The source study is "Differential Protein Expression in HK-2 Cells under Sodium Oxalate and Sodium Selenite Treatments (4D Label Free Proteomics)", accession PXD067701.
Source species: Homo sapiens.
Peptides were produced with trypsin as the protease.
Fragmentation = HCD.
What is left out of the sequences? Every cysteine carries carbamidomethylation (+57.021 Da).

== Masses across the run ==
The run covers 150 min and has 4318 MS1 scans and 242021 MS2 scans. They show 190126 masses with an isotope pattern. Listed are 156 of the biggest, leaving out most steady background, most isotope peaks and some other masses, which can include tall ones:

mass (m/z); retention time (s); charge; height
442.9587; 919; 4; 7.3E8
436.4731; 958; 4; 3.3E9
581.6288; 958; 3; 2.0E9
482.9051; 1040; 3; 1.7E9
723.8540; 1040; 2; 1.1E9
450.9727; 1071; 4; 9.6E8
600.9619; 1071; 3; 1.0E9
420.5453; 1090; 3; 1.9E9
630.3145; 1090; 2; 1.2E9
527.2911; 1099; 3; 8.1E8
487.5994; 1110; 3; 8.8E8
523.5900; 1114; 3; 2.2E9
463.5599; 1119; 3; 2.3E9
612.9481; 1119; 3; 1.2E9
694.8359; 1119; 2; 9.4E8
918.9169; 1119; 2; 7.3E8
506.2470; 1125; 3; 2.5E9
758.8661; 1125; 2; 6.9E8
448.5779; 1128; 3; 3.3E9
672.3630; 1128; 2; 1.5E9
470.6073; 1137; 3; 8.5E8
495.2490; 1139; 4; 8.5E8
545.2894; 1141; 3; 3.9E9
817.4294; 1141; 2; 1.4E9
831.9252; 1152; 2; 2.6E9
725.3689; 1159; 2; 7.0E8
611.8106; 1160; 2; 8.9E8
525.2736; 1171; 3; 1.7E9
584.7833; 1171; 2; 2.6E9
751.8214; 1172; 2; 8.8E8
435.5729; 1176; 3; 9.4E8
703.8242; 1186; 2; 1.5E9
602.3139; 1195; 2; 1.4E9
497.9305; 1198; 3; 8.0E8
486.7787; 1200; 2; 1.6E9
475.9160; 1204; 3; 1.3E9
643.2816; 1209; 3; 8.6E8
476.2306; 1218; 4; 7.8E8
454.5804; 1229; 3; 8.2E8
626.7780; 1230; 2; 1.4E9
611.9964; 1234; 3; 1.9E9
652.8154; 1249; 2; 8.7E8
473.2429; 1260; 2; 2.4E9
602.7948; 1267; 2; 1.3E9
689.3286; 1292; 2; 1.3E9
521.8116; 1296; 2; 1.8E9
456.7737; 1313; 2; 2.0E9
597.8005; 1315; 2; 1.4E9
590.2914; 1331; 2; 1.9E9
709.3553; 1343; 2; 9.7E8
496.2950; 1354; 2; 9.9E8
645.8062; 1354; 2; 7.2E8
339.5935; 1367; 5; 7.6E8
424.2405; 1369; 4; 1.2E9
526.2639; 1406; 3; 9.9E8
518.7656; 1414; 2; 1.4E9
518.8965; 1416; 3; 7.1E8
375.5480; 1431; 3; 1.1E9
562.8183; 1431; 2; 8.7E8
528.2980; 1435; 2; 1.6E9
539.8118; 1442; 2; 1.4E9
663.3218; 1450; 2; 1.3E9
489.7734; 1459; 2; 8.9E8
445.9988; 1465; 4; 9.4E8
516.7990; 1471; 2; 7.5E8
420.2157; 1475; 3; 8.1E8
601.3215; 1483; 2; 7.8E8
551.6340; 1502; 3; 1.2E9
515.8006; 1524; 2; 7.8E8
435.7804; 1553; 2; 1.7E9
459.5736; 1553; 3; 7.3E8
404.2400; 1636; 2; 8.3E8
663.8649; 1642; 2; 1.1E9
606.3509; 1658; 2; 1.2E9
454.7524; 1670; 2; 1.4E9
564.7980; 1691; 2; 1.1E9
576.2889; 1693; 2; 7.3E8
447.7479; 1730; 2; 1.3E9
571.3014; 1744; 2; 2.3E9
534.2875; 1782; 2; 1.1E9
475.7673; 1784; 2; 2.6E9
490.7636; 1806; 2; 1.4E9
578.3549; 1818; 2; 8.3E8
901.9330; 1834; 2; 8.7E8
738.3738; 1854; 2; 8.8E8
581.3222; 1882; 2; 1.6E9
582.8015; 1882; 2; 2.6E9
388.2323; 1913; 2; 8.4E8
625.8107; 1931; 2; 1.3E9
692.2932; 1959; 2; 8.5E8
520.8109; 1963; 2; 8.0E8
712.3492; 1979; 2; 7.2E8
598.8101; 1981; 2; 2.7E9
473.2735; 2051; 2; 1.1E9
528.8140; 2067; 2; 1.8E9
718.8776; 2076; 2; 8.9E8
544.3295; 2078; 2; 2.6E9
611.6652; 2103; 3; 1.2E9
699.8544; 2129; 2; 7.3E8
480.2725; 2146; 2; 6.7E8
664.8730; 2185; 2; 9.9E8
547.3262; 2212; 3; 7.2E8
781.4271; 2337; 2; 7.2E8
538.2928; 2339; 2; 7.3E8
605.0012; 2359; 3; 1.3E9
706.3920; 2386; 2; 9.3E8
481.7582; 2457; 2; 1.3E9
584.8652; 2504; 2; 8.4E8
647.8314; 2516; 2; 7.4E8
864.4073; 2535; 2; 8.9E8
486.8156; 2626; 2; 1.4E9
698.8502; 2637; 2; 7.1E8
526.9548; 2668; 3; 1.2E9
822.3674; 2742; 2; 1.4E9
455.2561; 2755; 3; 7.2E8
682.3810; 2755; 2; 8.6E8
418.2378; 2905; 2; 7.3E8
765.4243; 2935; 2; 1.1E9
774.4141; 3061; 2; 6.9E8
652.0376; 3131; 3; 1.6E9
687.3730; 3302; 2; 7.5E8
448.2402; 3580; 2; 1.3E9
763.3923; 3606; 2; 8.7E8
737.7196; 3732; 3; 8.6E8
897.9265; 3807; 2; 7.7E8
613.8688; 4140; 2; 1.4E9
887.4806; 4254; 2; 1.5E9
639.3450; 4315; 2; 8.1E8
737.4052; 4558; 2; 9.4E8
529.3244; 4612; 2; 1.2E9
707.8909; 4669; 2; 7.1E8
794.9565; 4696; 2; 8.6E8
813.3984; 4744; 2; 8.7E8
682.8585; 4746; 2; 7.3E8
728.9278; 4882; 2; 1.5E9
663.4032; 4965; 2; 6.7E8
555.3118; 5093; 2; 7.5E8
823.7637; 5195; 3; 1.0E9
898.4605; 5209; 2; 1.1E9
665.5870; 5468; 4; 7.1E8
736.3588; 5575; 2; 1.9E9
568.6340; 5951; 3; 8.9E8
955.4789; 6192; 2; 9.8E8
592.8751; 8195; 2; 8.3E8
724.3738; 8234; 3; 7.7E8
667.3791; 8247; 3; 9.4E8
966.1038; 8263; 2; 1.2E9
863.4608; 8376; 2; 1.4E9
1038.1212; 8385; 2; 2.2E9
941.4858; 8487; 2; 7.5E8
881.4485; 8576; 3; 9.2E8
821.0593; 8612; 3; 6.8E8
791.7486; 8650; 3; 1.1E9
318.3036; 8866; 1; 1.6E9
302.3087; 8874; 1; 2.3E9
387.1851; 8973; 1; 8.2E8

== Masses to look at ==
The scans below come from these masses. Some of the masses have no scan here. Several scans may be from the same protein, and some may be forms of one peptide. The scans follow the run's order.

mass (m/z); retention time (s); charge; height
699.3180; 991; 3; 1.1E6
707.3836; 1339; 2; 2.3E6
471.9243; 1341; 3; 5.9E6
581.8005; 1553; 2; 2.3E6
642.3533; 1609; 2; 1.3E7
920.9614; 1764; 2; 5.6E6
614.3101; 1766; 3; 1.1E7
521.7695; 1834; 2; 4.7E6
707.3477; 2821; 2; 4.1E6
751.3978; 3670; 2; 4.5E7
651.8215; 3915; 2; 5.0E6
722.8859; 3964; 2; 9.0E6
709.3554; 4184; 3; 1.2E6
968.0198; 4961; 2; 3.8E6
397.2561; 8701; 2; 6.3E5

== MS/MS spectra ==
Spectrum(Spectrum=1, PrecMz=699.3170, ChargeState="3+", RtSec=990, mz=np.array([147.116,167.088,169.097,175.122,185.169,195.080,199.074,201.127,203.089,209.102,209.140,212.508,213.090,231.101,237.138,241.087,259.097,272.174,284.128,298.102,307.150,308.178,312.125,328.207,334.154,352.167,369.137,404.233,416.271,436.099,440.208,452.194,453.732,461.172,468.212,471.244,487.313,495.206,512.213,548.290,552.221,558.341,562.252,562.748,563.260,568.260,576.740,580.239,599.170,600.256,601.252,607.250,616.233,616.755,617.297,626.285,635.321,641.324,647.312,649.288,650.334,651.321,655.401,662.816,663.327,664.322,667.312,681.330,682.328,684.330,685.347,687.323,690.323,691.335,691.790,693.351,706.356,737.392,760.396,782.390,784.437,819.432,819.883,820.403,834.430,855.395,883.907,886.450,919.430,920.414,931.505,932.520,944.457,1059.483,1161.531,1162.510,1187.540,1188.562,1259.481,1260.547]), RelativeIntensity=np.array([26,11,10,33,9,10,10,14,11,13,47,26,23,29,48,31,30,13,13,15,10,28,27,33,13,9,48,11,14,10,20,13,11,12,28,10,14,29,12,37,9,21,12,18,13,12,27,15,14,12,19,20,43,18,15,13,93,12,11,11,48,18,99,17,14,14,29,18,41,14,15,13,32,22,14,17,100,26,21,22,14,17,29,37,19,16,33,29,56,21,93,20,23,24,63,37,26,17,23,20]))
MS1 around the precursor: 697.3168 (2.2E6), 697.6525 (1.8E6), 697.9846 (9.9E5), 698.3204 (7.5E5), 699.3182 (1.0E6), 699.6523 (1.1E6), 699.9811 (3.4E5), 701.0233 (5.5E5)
Matches:
1. EEAGAGEQHQDCEPAAAAVR (0.99)
Protein: Ubinuclein-1 (UBN1, Q9NPG3)
Peak annotations:
655.401 → y(7)
919.430 → y(18)++
369.137 → b(4)-H2O
175.122 → y(1)
883.907 → y(17)++
328.207 → y(7)++
241.087 → b(2)-H2O
259.097 → b(2)
819.883 → y(15)++
231.101 → a(2)
576.740 → b(11)++
312.125 → b(3)-H2O
1187.540 → y(11)
1059.483 → y(10)
944.457 → y(9)
558.341 → y(6)
662.816 → y(12)++
855.395 → y(16)++
487.313 → y(5)
784.437 → y(8)
416.271 → y(4)
452.194 → int. GEQH

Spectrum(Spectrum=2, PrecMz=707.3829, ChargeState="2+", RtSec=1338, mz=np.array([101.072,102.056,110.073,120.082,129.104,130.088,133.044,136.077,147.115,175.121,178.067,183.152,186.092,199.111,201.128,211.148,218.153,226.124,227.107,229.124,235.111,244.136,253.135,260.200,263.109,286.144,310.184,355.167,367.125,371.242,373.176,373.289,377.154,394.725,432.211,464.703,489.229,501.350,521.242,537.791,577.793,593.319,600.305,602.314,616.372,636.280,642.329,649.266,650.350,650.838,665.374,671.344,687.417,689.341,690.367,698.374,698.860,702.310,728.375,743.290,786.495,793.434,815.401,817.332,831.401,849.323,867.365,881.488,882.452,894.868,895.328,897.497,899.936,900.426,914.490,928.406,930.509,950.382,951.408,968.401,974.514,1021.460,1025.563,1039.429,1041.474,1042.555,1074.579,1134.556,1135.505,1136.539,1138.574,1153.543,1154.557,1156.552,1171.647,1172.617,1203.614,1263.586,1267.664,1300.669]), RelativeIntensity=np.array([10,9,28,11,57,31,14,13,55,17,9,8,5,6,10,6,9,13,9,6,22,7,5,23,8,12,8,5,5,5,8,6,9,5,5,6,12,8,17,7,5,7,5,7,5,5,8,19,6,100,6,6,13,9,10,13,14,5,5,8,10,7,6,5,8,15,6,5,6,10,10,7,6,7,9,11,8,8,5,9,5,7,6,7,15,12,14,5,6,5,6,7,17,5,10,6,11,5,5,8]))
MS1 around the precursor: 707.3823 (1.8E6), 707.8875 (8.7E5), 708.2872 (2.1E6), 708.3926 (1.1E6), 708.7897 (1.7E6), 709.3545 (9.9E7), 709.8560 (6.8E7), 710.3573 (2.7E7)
Matches:
1. IPEGSHQYELLK (0.99)
Protein: MOB kinase activator 1A (MOB1A, Q9H8S9) (or a close relative)
Peak annotations:
650.838 → y(11)++
129.104 → y(1)-H2O
147.115 → y(1)
130.088 → y(1)-NH3
110.073 → immonium H
260.200 → y(2)
521.242 → b(9)++
1154.557 → b(10)
1041.474 → b(9)
1074.579 → y(9)
698.860 → prec-NH3++
698.374 → prec-H2O++
136.077 → immonium Y
1203.614 → y(10)
101.072 → immonium Q
102.056 → immonium E
183.152 → a(2)
1300.669 → y(11)
930.509 → y(7)
642.329 → y(11)-NH3++
537.791 → y(9)++
602.314 → y(10)++
211.148 → b(2)
373.289 → y(3)
577.793 → b(10)++
636.280 → int. PEGSHQ
1136.539 → b(10)-H2O
1267.664 → b(11)

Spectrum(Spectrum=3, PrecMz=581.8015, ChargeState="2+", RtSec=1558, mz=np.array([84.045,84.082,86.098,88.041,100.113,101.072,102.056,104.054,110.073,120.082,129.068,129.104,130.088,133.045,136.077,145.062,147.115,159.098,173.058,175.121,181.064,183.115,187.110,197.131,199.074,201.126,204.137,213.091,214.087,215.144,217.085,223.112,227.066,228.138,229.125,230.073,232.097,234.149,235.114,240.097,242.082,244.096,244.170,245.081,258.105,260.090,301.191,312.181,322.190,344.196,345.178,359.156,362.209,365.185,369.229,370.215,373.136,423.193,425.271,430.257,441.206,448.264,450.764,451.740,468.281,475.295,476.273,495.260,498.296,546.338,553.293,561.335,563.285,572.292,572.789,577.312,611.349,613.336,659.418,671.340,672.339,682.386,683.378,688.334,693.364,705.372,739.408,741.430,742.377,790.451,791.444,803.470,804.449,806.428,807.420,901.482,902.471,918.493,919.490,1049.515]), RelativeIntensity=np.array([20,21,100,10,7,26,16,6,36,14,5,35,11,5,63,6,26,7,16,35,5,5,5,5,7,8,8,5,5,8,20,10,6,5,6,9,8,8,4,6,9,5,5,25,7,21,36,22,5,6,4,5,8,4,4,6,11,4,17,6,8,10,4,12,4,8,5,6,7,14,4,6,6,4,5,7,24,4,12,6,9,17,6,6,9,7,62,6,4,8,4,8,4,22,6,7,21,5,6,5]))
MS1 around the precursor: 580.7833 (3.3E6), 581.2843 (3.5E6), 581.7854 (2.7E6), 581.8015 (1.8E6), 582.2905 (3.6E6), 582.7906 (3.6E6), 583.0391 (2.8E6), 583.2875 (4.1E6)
Matches:
1. DEQMLAIQSK (0.95)
Protein: Tubulin beta-3 chain (TUBB3, Q13509) (or a close relative)
Peak annotations:
86.098 → immonium L/I
129.104 → y(1)-H2O
147.115 → y(1)
101.072 → immonium Q
245.081 → b(2)
84.082 → immonium K-NH3
217.085 → a(2)
84.045 → immonium E-H2O
102.056 → immonium E
546.338 → y(5)
659.418 → y(6)
130.088 → y(1)-NH3
373.136 → b(3)
88.041 → a(1)
790.451 → y(7)
234.149 → y(2)
475.295 → y(4)
362.209 → y(3)
901.482 → y(8)-NH3
227.066 → b(2)-H2O
104.054 → immonium M
344.196 → y(3)-H2O
572.789 → prec-H2O++
450.764 → y(8)-H2O++
345.178 → y(3)-NH3

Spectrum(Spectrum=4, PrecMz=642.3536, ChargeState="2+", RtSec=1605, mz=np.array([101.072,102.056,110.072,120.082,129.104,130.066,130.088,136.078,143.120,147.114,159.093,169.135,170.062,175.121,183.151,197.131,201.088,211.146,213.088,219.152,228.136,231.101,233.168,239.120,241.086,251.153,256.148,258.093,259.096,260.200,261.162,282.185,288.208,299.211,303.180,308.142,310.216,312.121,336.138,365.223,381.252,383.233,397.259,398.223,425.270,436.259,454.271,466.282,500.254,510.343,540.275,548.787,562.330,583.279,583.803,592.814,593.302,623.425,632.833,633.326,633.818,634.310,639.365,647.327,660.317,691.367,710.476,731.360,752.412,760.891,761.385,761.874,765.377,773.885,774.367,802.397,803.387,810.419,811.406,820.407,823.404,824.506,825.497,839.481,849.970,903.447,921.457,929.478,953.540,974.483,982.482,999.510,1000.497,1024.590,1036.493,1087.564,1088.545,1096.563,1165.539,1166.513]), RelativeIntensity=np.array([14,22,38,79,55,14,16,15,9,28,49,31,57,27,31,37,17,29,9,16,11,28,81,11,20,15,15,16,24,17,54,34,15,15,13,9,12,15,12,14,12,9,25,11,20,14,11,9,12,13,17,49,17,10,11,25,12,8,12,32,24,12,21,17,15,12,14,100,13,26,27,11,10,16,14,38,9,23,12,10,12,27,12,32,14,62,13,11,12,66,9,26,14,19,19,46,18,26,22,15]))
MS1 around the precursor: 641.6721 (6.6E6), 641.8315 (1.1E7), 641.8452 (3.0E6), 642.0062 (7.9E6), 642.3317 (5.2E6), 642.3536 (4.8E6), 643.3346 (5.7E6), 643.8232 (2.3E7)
Matches:
1. VPLATAPMAEQR (0.99)
Protein: Coatomer subunit gamma-1 (COPG1, Q9Y678)
Peak annotations:
731.360 → y(6)
974.483 → y(9)
903.447 → y(8)
1087.564 → y(10)
802.397 → y(7)
197.131 → b(2)
282.185 → int. PLA
169.135 → a(2)
175.121 → y(1)
592.814 → y(11)++
102.056 → immonium E
101.072 → immonium Q
303.180 → y(2)
381.252 → b(4)
310.216 → b(3)
634.310 → y(5)
454.271 → int. PLATA
583.803 → y(11)-H2O++
383.233 → int. PLAT

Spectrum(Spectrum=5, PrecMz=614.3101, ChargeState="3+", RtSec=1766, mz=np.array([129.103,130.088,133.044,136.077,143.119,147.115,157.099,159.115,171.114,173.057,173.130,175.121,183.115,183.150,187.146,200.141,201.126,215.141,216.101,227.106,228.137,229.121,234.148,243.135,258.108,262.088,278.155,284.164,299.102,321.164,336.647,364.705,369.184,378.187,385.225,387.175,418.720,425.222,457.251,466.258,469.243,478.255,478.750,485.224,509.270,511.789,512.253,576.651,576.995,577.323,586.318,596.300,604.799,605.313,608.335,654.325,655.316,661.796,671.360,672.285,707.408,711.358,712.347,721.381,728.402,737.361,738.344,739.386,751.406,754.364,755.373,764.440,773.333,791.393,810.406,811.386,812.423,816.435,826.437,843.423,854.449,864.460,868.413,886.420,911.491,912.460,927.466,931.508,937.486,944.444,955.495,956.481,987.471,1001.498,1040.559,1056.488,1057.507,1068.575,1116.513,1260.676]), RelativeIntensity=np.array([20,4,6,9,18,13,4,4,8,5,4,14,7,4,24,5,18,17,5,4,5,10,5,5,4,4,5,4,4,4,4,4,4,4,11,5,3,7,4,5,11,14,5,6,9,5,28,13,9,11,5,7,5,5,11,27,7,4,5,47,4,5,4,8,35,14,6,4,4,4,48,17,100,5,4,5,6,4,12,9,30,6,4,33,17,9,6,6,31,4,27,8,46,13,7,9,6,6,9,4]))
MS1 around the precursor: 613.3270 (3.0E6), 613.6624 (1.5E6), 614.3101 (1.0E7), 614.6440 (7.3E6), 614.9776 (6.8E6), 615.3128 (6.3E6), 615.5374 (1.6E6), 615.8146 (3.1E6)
Matches:
1. DLRPGDTVTITCSSYR (0.99)
Protein: CD276 antigen (CD276, Q5ZPR3)
Peak annotations:
773.333 → y(6)
755.373 → b(7)
672.285 → y(5)
987.471 → y(8)
886.420 → y(7)
937.486 → b(9)-H2O
854.449 → b(8)
512.253 → y(4)
654.325 → b(6)
955.495 → b(9)
187.146 → int. TI-CO
201.126 → a(2)
215.141 → int. TI
175.121 → y(1)
478.255 → b(9)++
737.361 → b(7)-H2O
385.225 → b(3)
469.243 → b(9)-H2O++
229.121 → b(2)
136.077 → immonium Y
425.222 → y(3)
738.344 → b(7)-NH3
133.044 → immonium C(cam)
1068.575 → b(10)
387.175 → y(6)++
173.057 → int. GD
378.187 → b(7)++
868.413 → y(7)-H2O
262.088 → int. TC
369.184 → b(7)-H2O++
321.164 → y(2)-NH3
336.647 → y(5)++
418.720 → b(8)-H2O++

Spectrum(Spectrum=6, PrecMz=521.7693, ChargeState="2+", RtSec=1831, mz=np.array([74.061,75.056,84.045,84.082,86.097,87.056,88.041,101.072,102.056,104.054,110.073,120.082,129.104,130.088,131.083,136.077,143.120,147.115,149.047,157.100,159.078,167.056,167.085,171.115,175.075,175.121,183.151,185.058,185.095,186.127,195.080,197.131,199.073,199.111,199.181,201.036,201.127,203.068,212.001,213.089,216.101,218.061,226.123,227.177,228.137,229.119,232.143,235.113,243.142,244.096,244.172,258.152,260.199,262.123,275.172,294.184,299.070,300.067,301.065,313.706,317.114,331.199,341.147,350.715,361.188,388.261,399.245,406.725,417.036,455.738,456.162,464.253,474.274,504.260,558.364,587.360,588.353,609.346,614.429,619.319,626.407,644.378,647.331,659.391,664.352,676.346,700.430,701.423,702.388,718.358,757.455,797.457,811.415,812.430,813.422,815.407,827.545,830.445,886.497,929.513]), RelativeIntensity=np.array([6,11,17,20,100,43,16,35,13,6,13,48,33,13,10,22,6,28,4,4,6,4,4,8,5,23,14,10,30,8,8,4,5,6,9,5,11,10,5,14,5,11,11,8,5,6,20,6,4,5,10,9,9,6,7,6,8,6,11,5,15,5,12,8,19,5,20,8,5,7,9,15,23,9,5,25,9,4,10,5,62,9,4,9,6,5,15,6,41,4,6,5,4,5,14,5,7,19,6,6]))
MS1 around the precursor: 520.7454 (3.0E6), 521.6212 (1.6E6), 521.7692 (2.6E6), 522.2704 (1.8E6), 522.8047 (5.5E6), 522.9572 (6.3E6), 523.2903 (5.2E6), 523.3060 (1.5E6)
Matches:
1. DPQDLLEGR (0.99)
Protein: Syndecan-4 (SDC4, P31431)
Peak annotations:
86.097 → immonium L/I
702.388 → y(6)
101.072 → immonium Q
185.095 → a(2)
587.360 → y(5)
474.274 → y(4)
175.121 → y(1)
232.143 → y(2)
361.188 → y(3)
830.445 → y(7)
84.045 → immonium E-H2O
88.041 → a(1)
464.253 → y(8)++
213.089 → b(2)
813.422 → y(7)-NH3
102.056 → immonium E
341.147 → b(3)
195.080 → b(2)-H2O
406.725 → y(7)-H2O++
455.738 → y(8)-NH3++
294.184 → y(5)++
812.430 → y(7)-H2O

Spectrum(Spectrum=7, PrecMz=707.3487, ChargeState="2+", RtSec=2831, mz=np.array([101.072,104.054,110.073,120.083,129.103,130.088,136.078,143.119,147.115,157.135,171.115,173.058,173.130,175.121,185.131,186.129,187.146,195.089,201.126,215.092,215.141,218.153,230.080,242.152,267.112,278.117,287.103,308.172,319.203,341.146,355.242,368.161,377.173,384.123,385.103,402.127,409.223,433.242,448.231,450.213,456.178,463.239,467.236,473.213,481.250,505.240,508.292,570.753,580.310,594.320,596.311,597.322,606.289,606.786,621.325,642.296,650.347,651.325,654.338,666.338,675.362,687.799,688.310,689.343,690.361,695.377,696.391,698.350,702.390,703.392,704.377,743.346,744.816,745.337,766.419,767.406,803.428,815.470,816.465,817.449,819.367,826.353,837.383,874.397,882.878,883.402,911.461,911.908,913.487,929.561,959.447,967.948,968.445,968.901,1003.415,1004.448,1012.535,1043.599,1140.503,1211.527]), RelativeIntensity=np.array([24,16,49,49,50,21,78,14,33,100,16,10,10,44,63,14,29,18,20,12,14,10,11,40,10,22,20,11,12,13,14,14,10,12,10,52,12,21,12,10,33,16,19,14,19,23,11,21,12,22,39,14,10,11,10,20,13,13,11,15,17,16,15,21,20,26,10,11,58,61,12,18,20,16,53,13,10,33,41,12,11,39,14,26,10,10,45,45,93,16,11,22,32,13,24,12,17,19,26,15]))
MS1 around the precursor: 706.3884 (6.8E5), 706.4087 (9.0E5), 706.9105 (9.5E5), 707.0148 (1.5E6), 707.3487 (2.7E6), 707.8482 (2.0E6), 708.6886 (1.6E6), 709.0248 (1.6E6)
Matches:
1. DGNDVFAVYNATK (0.98)
Protein: 2-oxoisovalerate dehydrogenase subunit alpha, mitochondrial (BCKDHA, P12694)
Peak annotations:
913.487 → y(8)
136.078 → immonium Y
766.419 → y(7)
402.127 → b(4)
129.103 → y(1)-H2O
120.083 → immonium F
596.311 → y(5)
147.115 → y(1)
695.377 → y(6)
130.088 → y(1)-NH3
433.242 → y(4)
287.103 → b(3)
481.250 → int. FAVY
1012.535 → y(9)
448.231 → y(8)-H2O++
319.203 → y(3)
384.123 → b(4)-H2O
698.350 → prec-H2O++
621.325 → y(11)++
173.058 → b(2)
385.103 → b(4)-NH3

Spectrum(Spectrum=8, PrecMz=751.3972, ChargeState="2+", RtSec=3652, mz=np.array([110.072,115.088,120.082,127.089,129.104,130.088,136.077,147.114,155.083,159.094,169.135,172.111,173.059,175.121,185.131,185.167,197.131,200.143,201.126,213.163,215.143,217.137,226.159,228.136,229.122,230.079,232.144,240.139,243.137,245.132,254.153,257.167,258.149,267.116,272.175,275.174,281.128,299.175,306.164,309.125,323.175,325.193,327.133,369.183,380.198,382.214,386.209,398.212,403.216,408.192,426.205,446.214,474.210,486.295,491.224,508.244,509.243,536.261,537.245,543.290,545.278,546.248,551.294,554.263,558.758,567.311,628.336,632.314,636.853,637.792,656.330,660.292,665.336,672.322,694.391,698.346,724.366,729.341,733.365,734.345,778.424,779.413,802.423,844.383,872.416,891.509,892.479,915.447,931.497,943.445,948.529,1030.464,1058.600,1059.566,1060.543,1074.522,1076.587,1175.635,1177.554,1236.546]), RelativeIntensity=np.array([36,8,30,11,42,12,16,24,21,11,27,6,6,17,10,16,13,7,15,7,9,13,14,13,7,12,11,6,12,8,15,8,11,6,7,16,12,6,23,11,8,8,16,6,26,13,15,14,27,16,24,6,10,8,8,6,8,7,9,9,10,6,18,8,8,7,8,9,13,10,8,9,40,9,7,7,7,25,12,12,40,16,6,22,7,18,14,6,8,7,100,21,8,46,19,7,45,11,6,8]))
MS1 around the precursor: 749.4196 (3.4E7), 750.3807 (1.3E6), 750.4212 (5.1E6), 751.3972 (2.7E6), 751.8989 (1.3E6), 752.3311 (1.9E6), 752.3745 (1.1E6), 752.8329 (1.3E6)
Matches:
1. GDGPVQGIINFEQK (0.99)
Protein: Superoxide dismutase [Cu-Zn] (SOD1, P00441)
Peak annotations:
948.529 → y(8)
1059.566 → y(9)-NH3
1076.587 → y(9)
129.104 → y(1)-H2O
778.424 → y(6)
665.336 → y(5)
120.082 → immonium F
426.205 → b(5)
147.114 → y(1)
551.294 → y(4)
891.509 → y(7)
408.192 → b(5)-H2O
327.133 → b(4)
275.174 → y(2)
386.209 → y(3)-H2O
254.153 → int. GPV
382.214 → int. GPVQ
636.853 → y(11)++
230.079 → b(3)
130.088 → y(1)-NH3
258.149 → y(2)-NH3
309.125 → b(4)-H2O
1175.635 → y(10)
537.245 → b(6)-NH3
628.336 → y(11)-NH3++
554.263 → b(6)
931.497 → y(8)-NH3
325.193 → int. PVQ
536.261 → b(6)-H2O
724.366 → b(8)
173.059 → b(2)
369.183 → int. DGPV
299.175 → int. QGI

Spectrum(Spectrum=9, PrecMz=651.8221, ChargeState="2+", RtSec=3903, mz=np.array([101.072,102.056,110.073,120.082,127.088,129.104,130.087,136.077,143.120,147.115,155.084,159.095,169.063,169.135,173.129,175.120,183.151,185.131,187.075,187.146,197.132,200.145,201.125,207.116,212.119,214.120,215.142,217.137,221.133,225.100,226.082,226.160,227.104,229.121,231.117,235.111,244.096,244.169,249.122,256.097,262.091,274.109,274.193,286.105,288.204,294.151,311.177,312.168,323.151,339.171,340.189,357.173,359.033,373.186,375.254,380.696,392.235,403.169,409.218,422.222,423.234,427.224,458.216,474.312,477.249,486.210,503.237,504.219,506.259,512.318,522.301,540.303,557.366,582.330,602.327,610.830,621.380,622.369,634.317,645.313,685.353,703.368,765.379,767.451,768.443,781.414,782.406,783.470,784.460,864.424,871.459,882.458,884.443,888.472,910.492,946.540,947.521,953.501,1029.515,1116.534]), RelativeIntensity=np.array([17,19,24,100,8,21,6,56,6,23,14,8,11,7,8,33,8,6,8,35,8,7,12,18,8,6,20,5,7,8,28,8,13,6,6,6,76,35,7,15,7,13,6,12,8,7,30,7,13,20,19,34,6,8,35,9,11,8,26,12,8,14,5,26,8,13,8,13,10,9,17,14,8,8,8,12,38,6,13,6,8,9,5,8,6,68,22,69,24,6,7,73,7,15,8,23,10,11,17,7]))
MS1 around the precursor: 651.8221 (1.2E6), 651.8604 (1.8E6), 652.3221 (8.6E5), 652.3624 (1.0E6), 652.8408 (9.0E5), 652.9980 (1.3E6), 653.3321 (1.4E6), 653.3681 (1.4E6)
Matches:
1. EGSFTCFVSIR (0.99)
Protein: CD276 antigen (CD276, Q5ZPR3)
Peak annotations:
120.082 → immonium F
882.458 → y(7)
781.414 → y(6)
621.380 → y(5)
175.120 → y(1)
474.312 → y(4)
102.056 → a(1)
1029.515 → y(8)
256.097 → b(3)-H2O
274.109 → b(3)
504.219 → b(5)-H2O
169.063 → b(2)-H2O
506.259 → y(8)-H2O++
187.075 → b(2)
403.169 → b(4)-H2O
288.204 → y(2)
1116.534 → y(9)
864.424 → y(7)-H2O

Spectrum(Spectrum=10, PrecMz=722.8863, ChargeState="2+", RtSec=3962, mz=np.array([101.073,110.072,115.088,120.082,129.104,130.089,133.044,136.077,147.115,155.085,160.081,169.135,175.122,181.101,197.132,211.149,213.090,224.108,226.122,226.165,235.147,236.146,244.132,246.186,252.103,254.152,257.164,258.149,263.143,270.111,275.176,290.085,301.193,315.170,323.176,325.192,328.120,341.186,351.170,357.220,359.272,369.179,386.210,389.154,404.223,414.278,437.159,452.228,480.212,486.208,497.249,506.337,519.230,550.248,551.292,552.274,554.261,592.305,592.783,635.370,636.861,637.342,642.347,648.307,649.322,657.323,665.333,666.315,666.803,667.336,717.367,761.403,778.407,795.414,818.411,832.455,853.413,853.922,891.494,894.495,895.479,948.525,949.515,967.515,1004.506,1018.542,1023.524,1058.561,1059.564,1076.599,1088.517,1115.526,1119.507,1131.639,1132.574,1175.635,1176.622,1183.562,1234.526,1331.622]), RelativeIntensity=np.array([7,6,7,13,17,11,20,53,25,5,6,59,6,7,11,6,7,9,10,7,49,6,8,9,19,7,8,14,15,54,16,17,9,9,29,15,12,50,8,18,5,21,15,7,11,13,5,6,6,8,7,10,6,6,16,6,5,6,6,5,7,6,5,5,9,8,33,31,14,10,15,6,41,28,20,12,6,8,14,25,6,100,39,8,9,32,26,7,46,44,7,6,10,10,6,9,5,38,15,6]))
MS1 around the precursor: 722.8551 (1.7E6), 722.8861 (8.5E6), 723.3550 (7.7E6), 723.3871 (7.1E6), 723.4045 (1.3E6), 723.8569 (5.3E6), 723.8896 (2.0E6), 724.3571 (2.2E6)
Compared with scan 8, the neutral mass is about 57.02 Da lighter. Recurring here: scan 8's y(4), y(5), y(6), y(7), y(8), y(9), y(10) and y(11)++. Shifted by that mass: that scan's b(4) to 270.111 (b(3) here), b(5) to 369.179 (b(4) here), b(6) to 497.249 (b(5) here), b(8) to 667.336 (b(7) here).
Matches:
1. DGPVQGIINFEQK (0.99)
Protein: Superoxide dismutase [Cu-Zn] (SOD1, P00441)
Peak annotations:
948.525 → y(8)
270.111 → b(3)
341.186 → a(4)
1059.564 → y(9)-NH3
1076.599 → y(9)
778.407 → y(6)
665.333 → y(5)
1023.524 → b(10)-H2O
147.115 → y(1)
369.179 → b(4)
252.103 → b(3)-H2O
129.104 → y(1)-H2O
551.292 → y(4)
275.176 → y(2)
325.192 → int. PVQ
386.210 → y(3)-H2O
891.494 → y(7)
258.149 → y(2)-NH3
120.082 → immonium F
130.089 → y(1)-NH3
404.223 → y(3)
667.336 → b(7)
1175.635 → y(10)
649.322 → b(7)-H2O
257.164 → y(2)-H2O
351.170 → b(4)-H2O
101.073 → immonium Q
1058.561 → y(9)-H2O
497.249 → b(5)
636.861 → y(11)++
254.152 → int. GPV
761.403 → y(6)-NH3
480.212 → b(5)-NH3
648.307 → y(5)-NH3
554.261 → b(6)

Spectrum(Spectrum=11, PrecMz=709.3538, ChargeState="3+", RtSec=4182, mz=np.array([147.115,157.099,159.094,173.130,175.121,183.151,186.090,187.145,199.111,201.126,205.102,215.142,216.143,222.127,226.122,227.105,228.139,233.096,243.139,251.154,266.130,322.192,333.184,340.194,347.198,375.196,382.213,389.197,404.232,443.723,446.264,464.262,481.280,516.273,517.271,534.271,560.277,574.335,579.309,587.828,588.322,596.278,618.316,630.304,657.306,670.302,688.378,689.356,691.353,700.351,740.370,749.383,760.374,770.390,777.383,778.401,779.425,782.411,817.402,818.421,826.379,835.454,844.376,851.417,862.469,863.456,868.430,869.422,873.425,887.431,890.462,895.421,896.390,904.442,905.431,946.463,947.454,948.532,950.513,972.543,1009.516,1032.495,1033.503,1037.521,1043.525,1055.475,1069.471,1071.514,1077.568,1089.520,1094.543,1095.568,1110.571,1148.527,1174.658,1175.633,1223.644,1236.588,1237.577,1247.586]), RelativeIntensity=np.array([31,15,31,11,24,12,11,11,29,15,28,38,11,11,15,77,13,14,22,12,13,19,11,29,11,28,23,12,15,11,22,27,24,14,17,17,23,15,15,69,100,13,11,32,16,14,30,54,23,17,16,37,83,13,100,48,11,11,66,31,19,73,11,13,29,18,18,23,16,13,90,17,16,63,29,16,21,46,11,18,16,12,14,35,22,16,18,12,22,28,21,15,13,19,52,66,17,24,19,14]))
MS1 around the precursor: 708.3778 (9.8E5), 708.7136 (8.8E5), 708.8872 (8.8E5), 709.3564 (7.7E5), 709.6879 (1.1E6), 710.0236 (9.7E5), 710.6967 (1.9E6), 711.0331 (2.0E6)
Matches:
1. FRPDNFIFGQSGAGNNWAK (0.99)
Protein: Tubulin beta-3 chain (TUBB3, Q13509)
Peak annotations:
777.383 → b(6)
890.462 → b(7)
760.374 → y(7)
817.402 → y(8)
904.442 → y(9)
689.356 → y(6)
749.383 → a(6)
1037.521 → b(8)
630.304 → b(5)
159.094 → immonium W
147.115 → y(1)
862.469 → a(7)
1089.520 → y(11)
1236.588 → y(12)
1094.543 → b(9)
873.425 → b(7)-NH3
740.370 → y(14)-NH3++
201.126 → y(2)-NH3
404.232 → y(3)
1033.503 → y(10) 13C
1032.495 → y(10)
389.197 → b(6)++
1071.514 → y(11)-H2O
443.723 → y(9)-H2O++
186.090 → int. GAG

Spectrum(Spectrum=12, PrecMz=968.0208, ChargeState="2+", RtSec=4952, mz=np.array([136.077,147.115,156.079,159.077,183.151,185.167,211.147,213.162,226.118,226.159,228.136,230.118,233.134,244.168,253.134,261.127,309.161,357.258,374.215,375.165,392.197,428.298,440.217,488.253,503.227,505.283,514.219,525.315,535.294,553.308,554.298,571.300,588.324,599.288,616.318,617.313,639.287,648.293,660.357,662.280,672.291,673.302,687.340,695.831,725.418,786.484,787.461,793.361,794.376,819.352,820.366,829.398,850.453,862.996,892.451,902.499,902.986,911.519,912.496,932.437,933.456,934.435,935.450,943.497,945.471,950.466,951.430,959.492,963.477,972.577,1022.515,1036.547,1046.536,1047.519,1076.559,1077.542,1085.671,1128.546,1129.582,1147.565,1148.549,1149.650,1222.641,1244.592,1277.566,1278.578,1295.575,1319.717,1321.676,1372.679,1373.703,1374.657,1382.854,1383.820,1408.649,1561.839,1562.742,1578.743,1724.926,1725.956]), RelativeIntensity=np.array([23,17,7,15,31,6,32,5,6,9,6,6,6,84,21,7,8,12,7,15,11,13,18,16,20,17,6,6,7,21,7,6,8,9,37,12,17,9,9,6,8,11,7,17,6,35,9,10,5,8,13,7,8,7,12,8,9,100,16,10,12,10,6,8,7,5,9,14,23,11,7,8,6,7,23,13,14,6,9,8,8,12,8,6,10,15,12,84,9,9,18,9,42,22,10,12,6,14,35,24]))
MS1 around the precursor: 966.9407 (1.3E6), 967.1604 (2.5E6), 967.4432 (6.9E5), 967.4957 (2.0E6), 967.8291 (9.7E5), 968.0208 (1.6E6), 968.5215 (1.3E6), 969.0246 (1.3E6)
Matches:
1. LPYNQPGTCYTLVALPK (0.99)
Protein: Coatomer subunit gamma-1 (COPG1, Q9Y678)
Peak annotations:
1319.717 → y(12)
244.168 → y(2)
616.318 → b(5)
211.147 → b(2)
183.151 → a(2)
136.077 → immonium Y
503.227 → int. PYNQ
147.115 → y(1)
488.253 → b(4)
1278.578 → b(11)-NH3
959.492 → prec-NH3++
1578.743 → b(14)
428.298 → y(4)
357.258 → y(3)
1295.575 → b(11)
1561.839 → y(14)
1408.649 → b(12)
1277.566 → b(11)-H2O
599.288 → b(5)-NH3
660.357 → y(12)++
226.159 → y(2)-H2O
588.324 → a(5)
1222.641 → y(11)
374.215 → b(3)

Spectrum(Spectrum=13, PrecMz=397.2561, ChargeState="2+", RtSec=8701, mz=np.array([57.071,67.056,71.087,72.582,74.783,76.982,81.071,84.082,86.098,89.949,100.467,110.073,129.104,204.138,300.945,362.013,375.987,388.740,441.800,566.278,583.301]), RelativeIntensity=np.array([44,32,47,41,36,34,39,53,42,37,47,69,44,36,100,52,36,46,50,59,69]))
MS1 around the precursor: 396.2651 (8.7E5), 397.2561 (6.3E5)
Matches:
1. KVKAYGK (0.60)
2. something else (0.40)
Protein: Ubiquitin carboxyl-terminal hydrolase 45 (USP45, Q70EL2), if the peptide is right
Peak annotations:
84.082 → immonium K-NH3
388.740 → prec-NH3++
129.104 → y(1)-H2O
204.138 → y(2)

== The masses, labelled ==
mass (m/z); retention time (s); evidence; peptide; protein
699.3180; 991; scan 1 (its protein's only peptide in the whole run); EEAGAGEQHQDCEPAAAAVR; UBN1 (rests on one peptide)
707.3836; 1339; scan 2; IPEGSHQYELLK; MOB1A (or a close relative)
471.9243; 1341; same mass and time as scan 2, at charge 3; IPEGSHQYELLK; MOB1A (or a close relative)
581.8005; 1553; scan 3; DEQMLAIQSK; TUBB3 (or a close relative)
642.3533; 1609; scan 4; VPLATAPMAEQR; COPG1
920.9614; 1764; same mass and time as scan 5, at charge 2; DLRPGDTVTITCSSYR; CD276
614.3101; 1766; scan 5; DLRPGDTVTITCSSYR; CD276
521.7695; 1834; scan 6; DPQDLLEGR; SDC4
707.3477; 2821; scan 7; DGNDVFAVYNATK; BCKDHA
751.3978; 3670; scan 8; GDGPVQGIINFEQK; SOD1
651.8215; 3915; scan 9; EGSFTCFVSIR; CD276
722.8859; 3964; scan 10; DGPVQGIINFEQK; SOD1
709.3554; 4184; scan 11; FRPDNFIFGQSGAGNNWAK; TUBB3
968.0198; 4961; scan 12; LPYNQPGTCYTLVALPK; COPG1
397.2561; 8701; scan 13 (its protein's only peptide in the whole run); KVKAYGK (uncertain); USP45, if the peptide is right (rests on one peptide)

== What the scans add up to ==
- Scans 3 and 11: 2 peptides of Tubulin beta-3 chain (TUBB3, Q13509). These scans cover residues 85-103 and 327-336 of its 450 residues. 1 of the peptides could also come from a close relative.
- Scans 4 and 12: 2 peptides of Coatomer subunit gamma-1 (COPG1, Q9Y678). These scans cover residues 579-590 and 698-714 of its 874 residues.
- Scans 5 and 9: 2 peptides of CD276 antigen (CD276, Q5ZPR3). These scans cover residues 117-127 and 372-387 of its 534 residues.
- Scans 8 and 10: 2 peptides of Superoxide dismutase [Cu-Zn] (SOD1, P00441). These scans cover residues 11-24 of its 154 residues.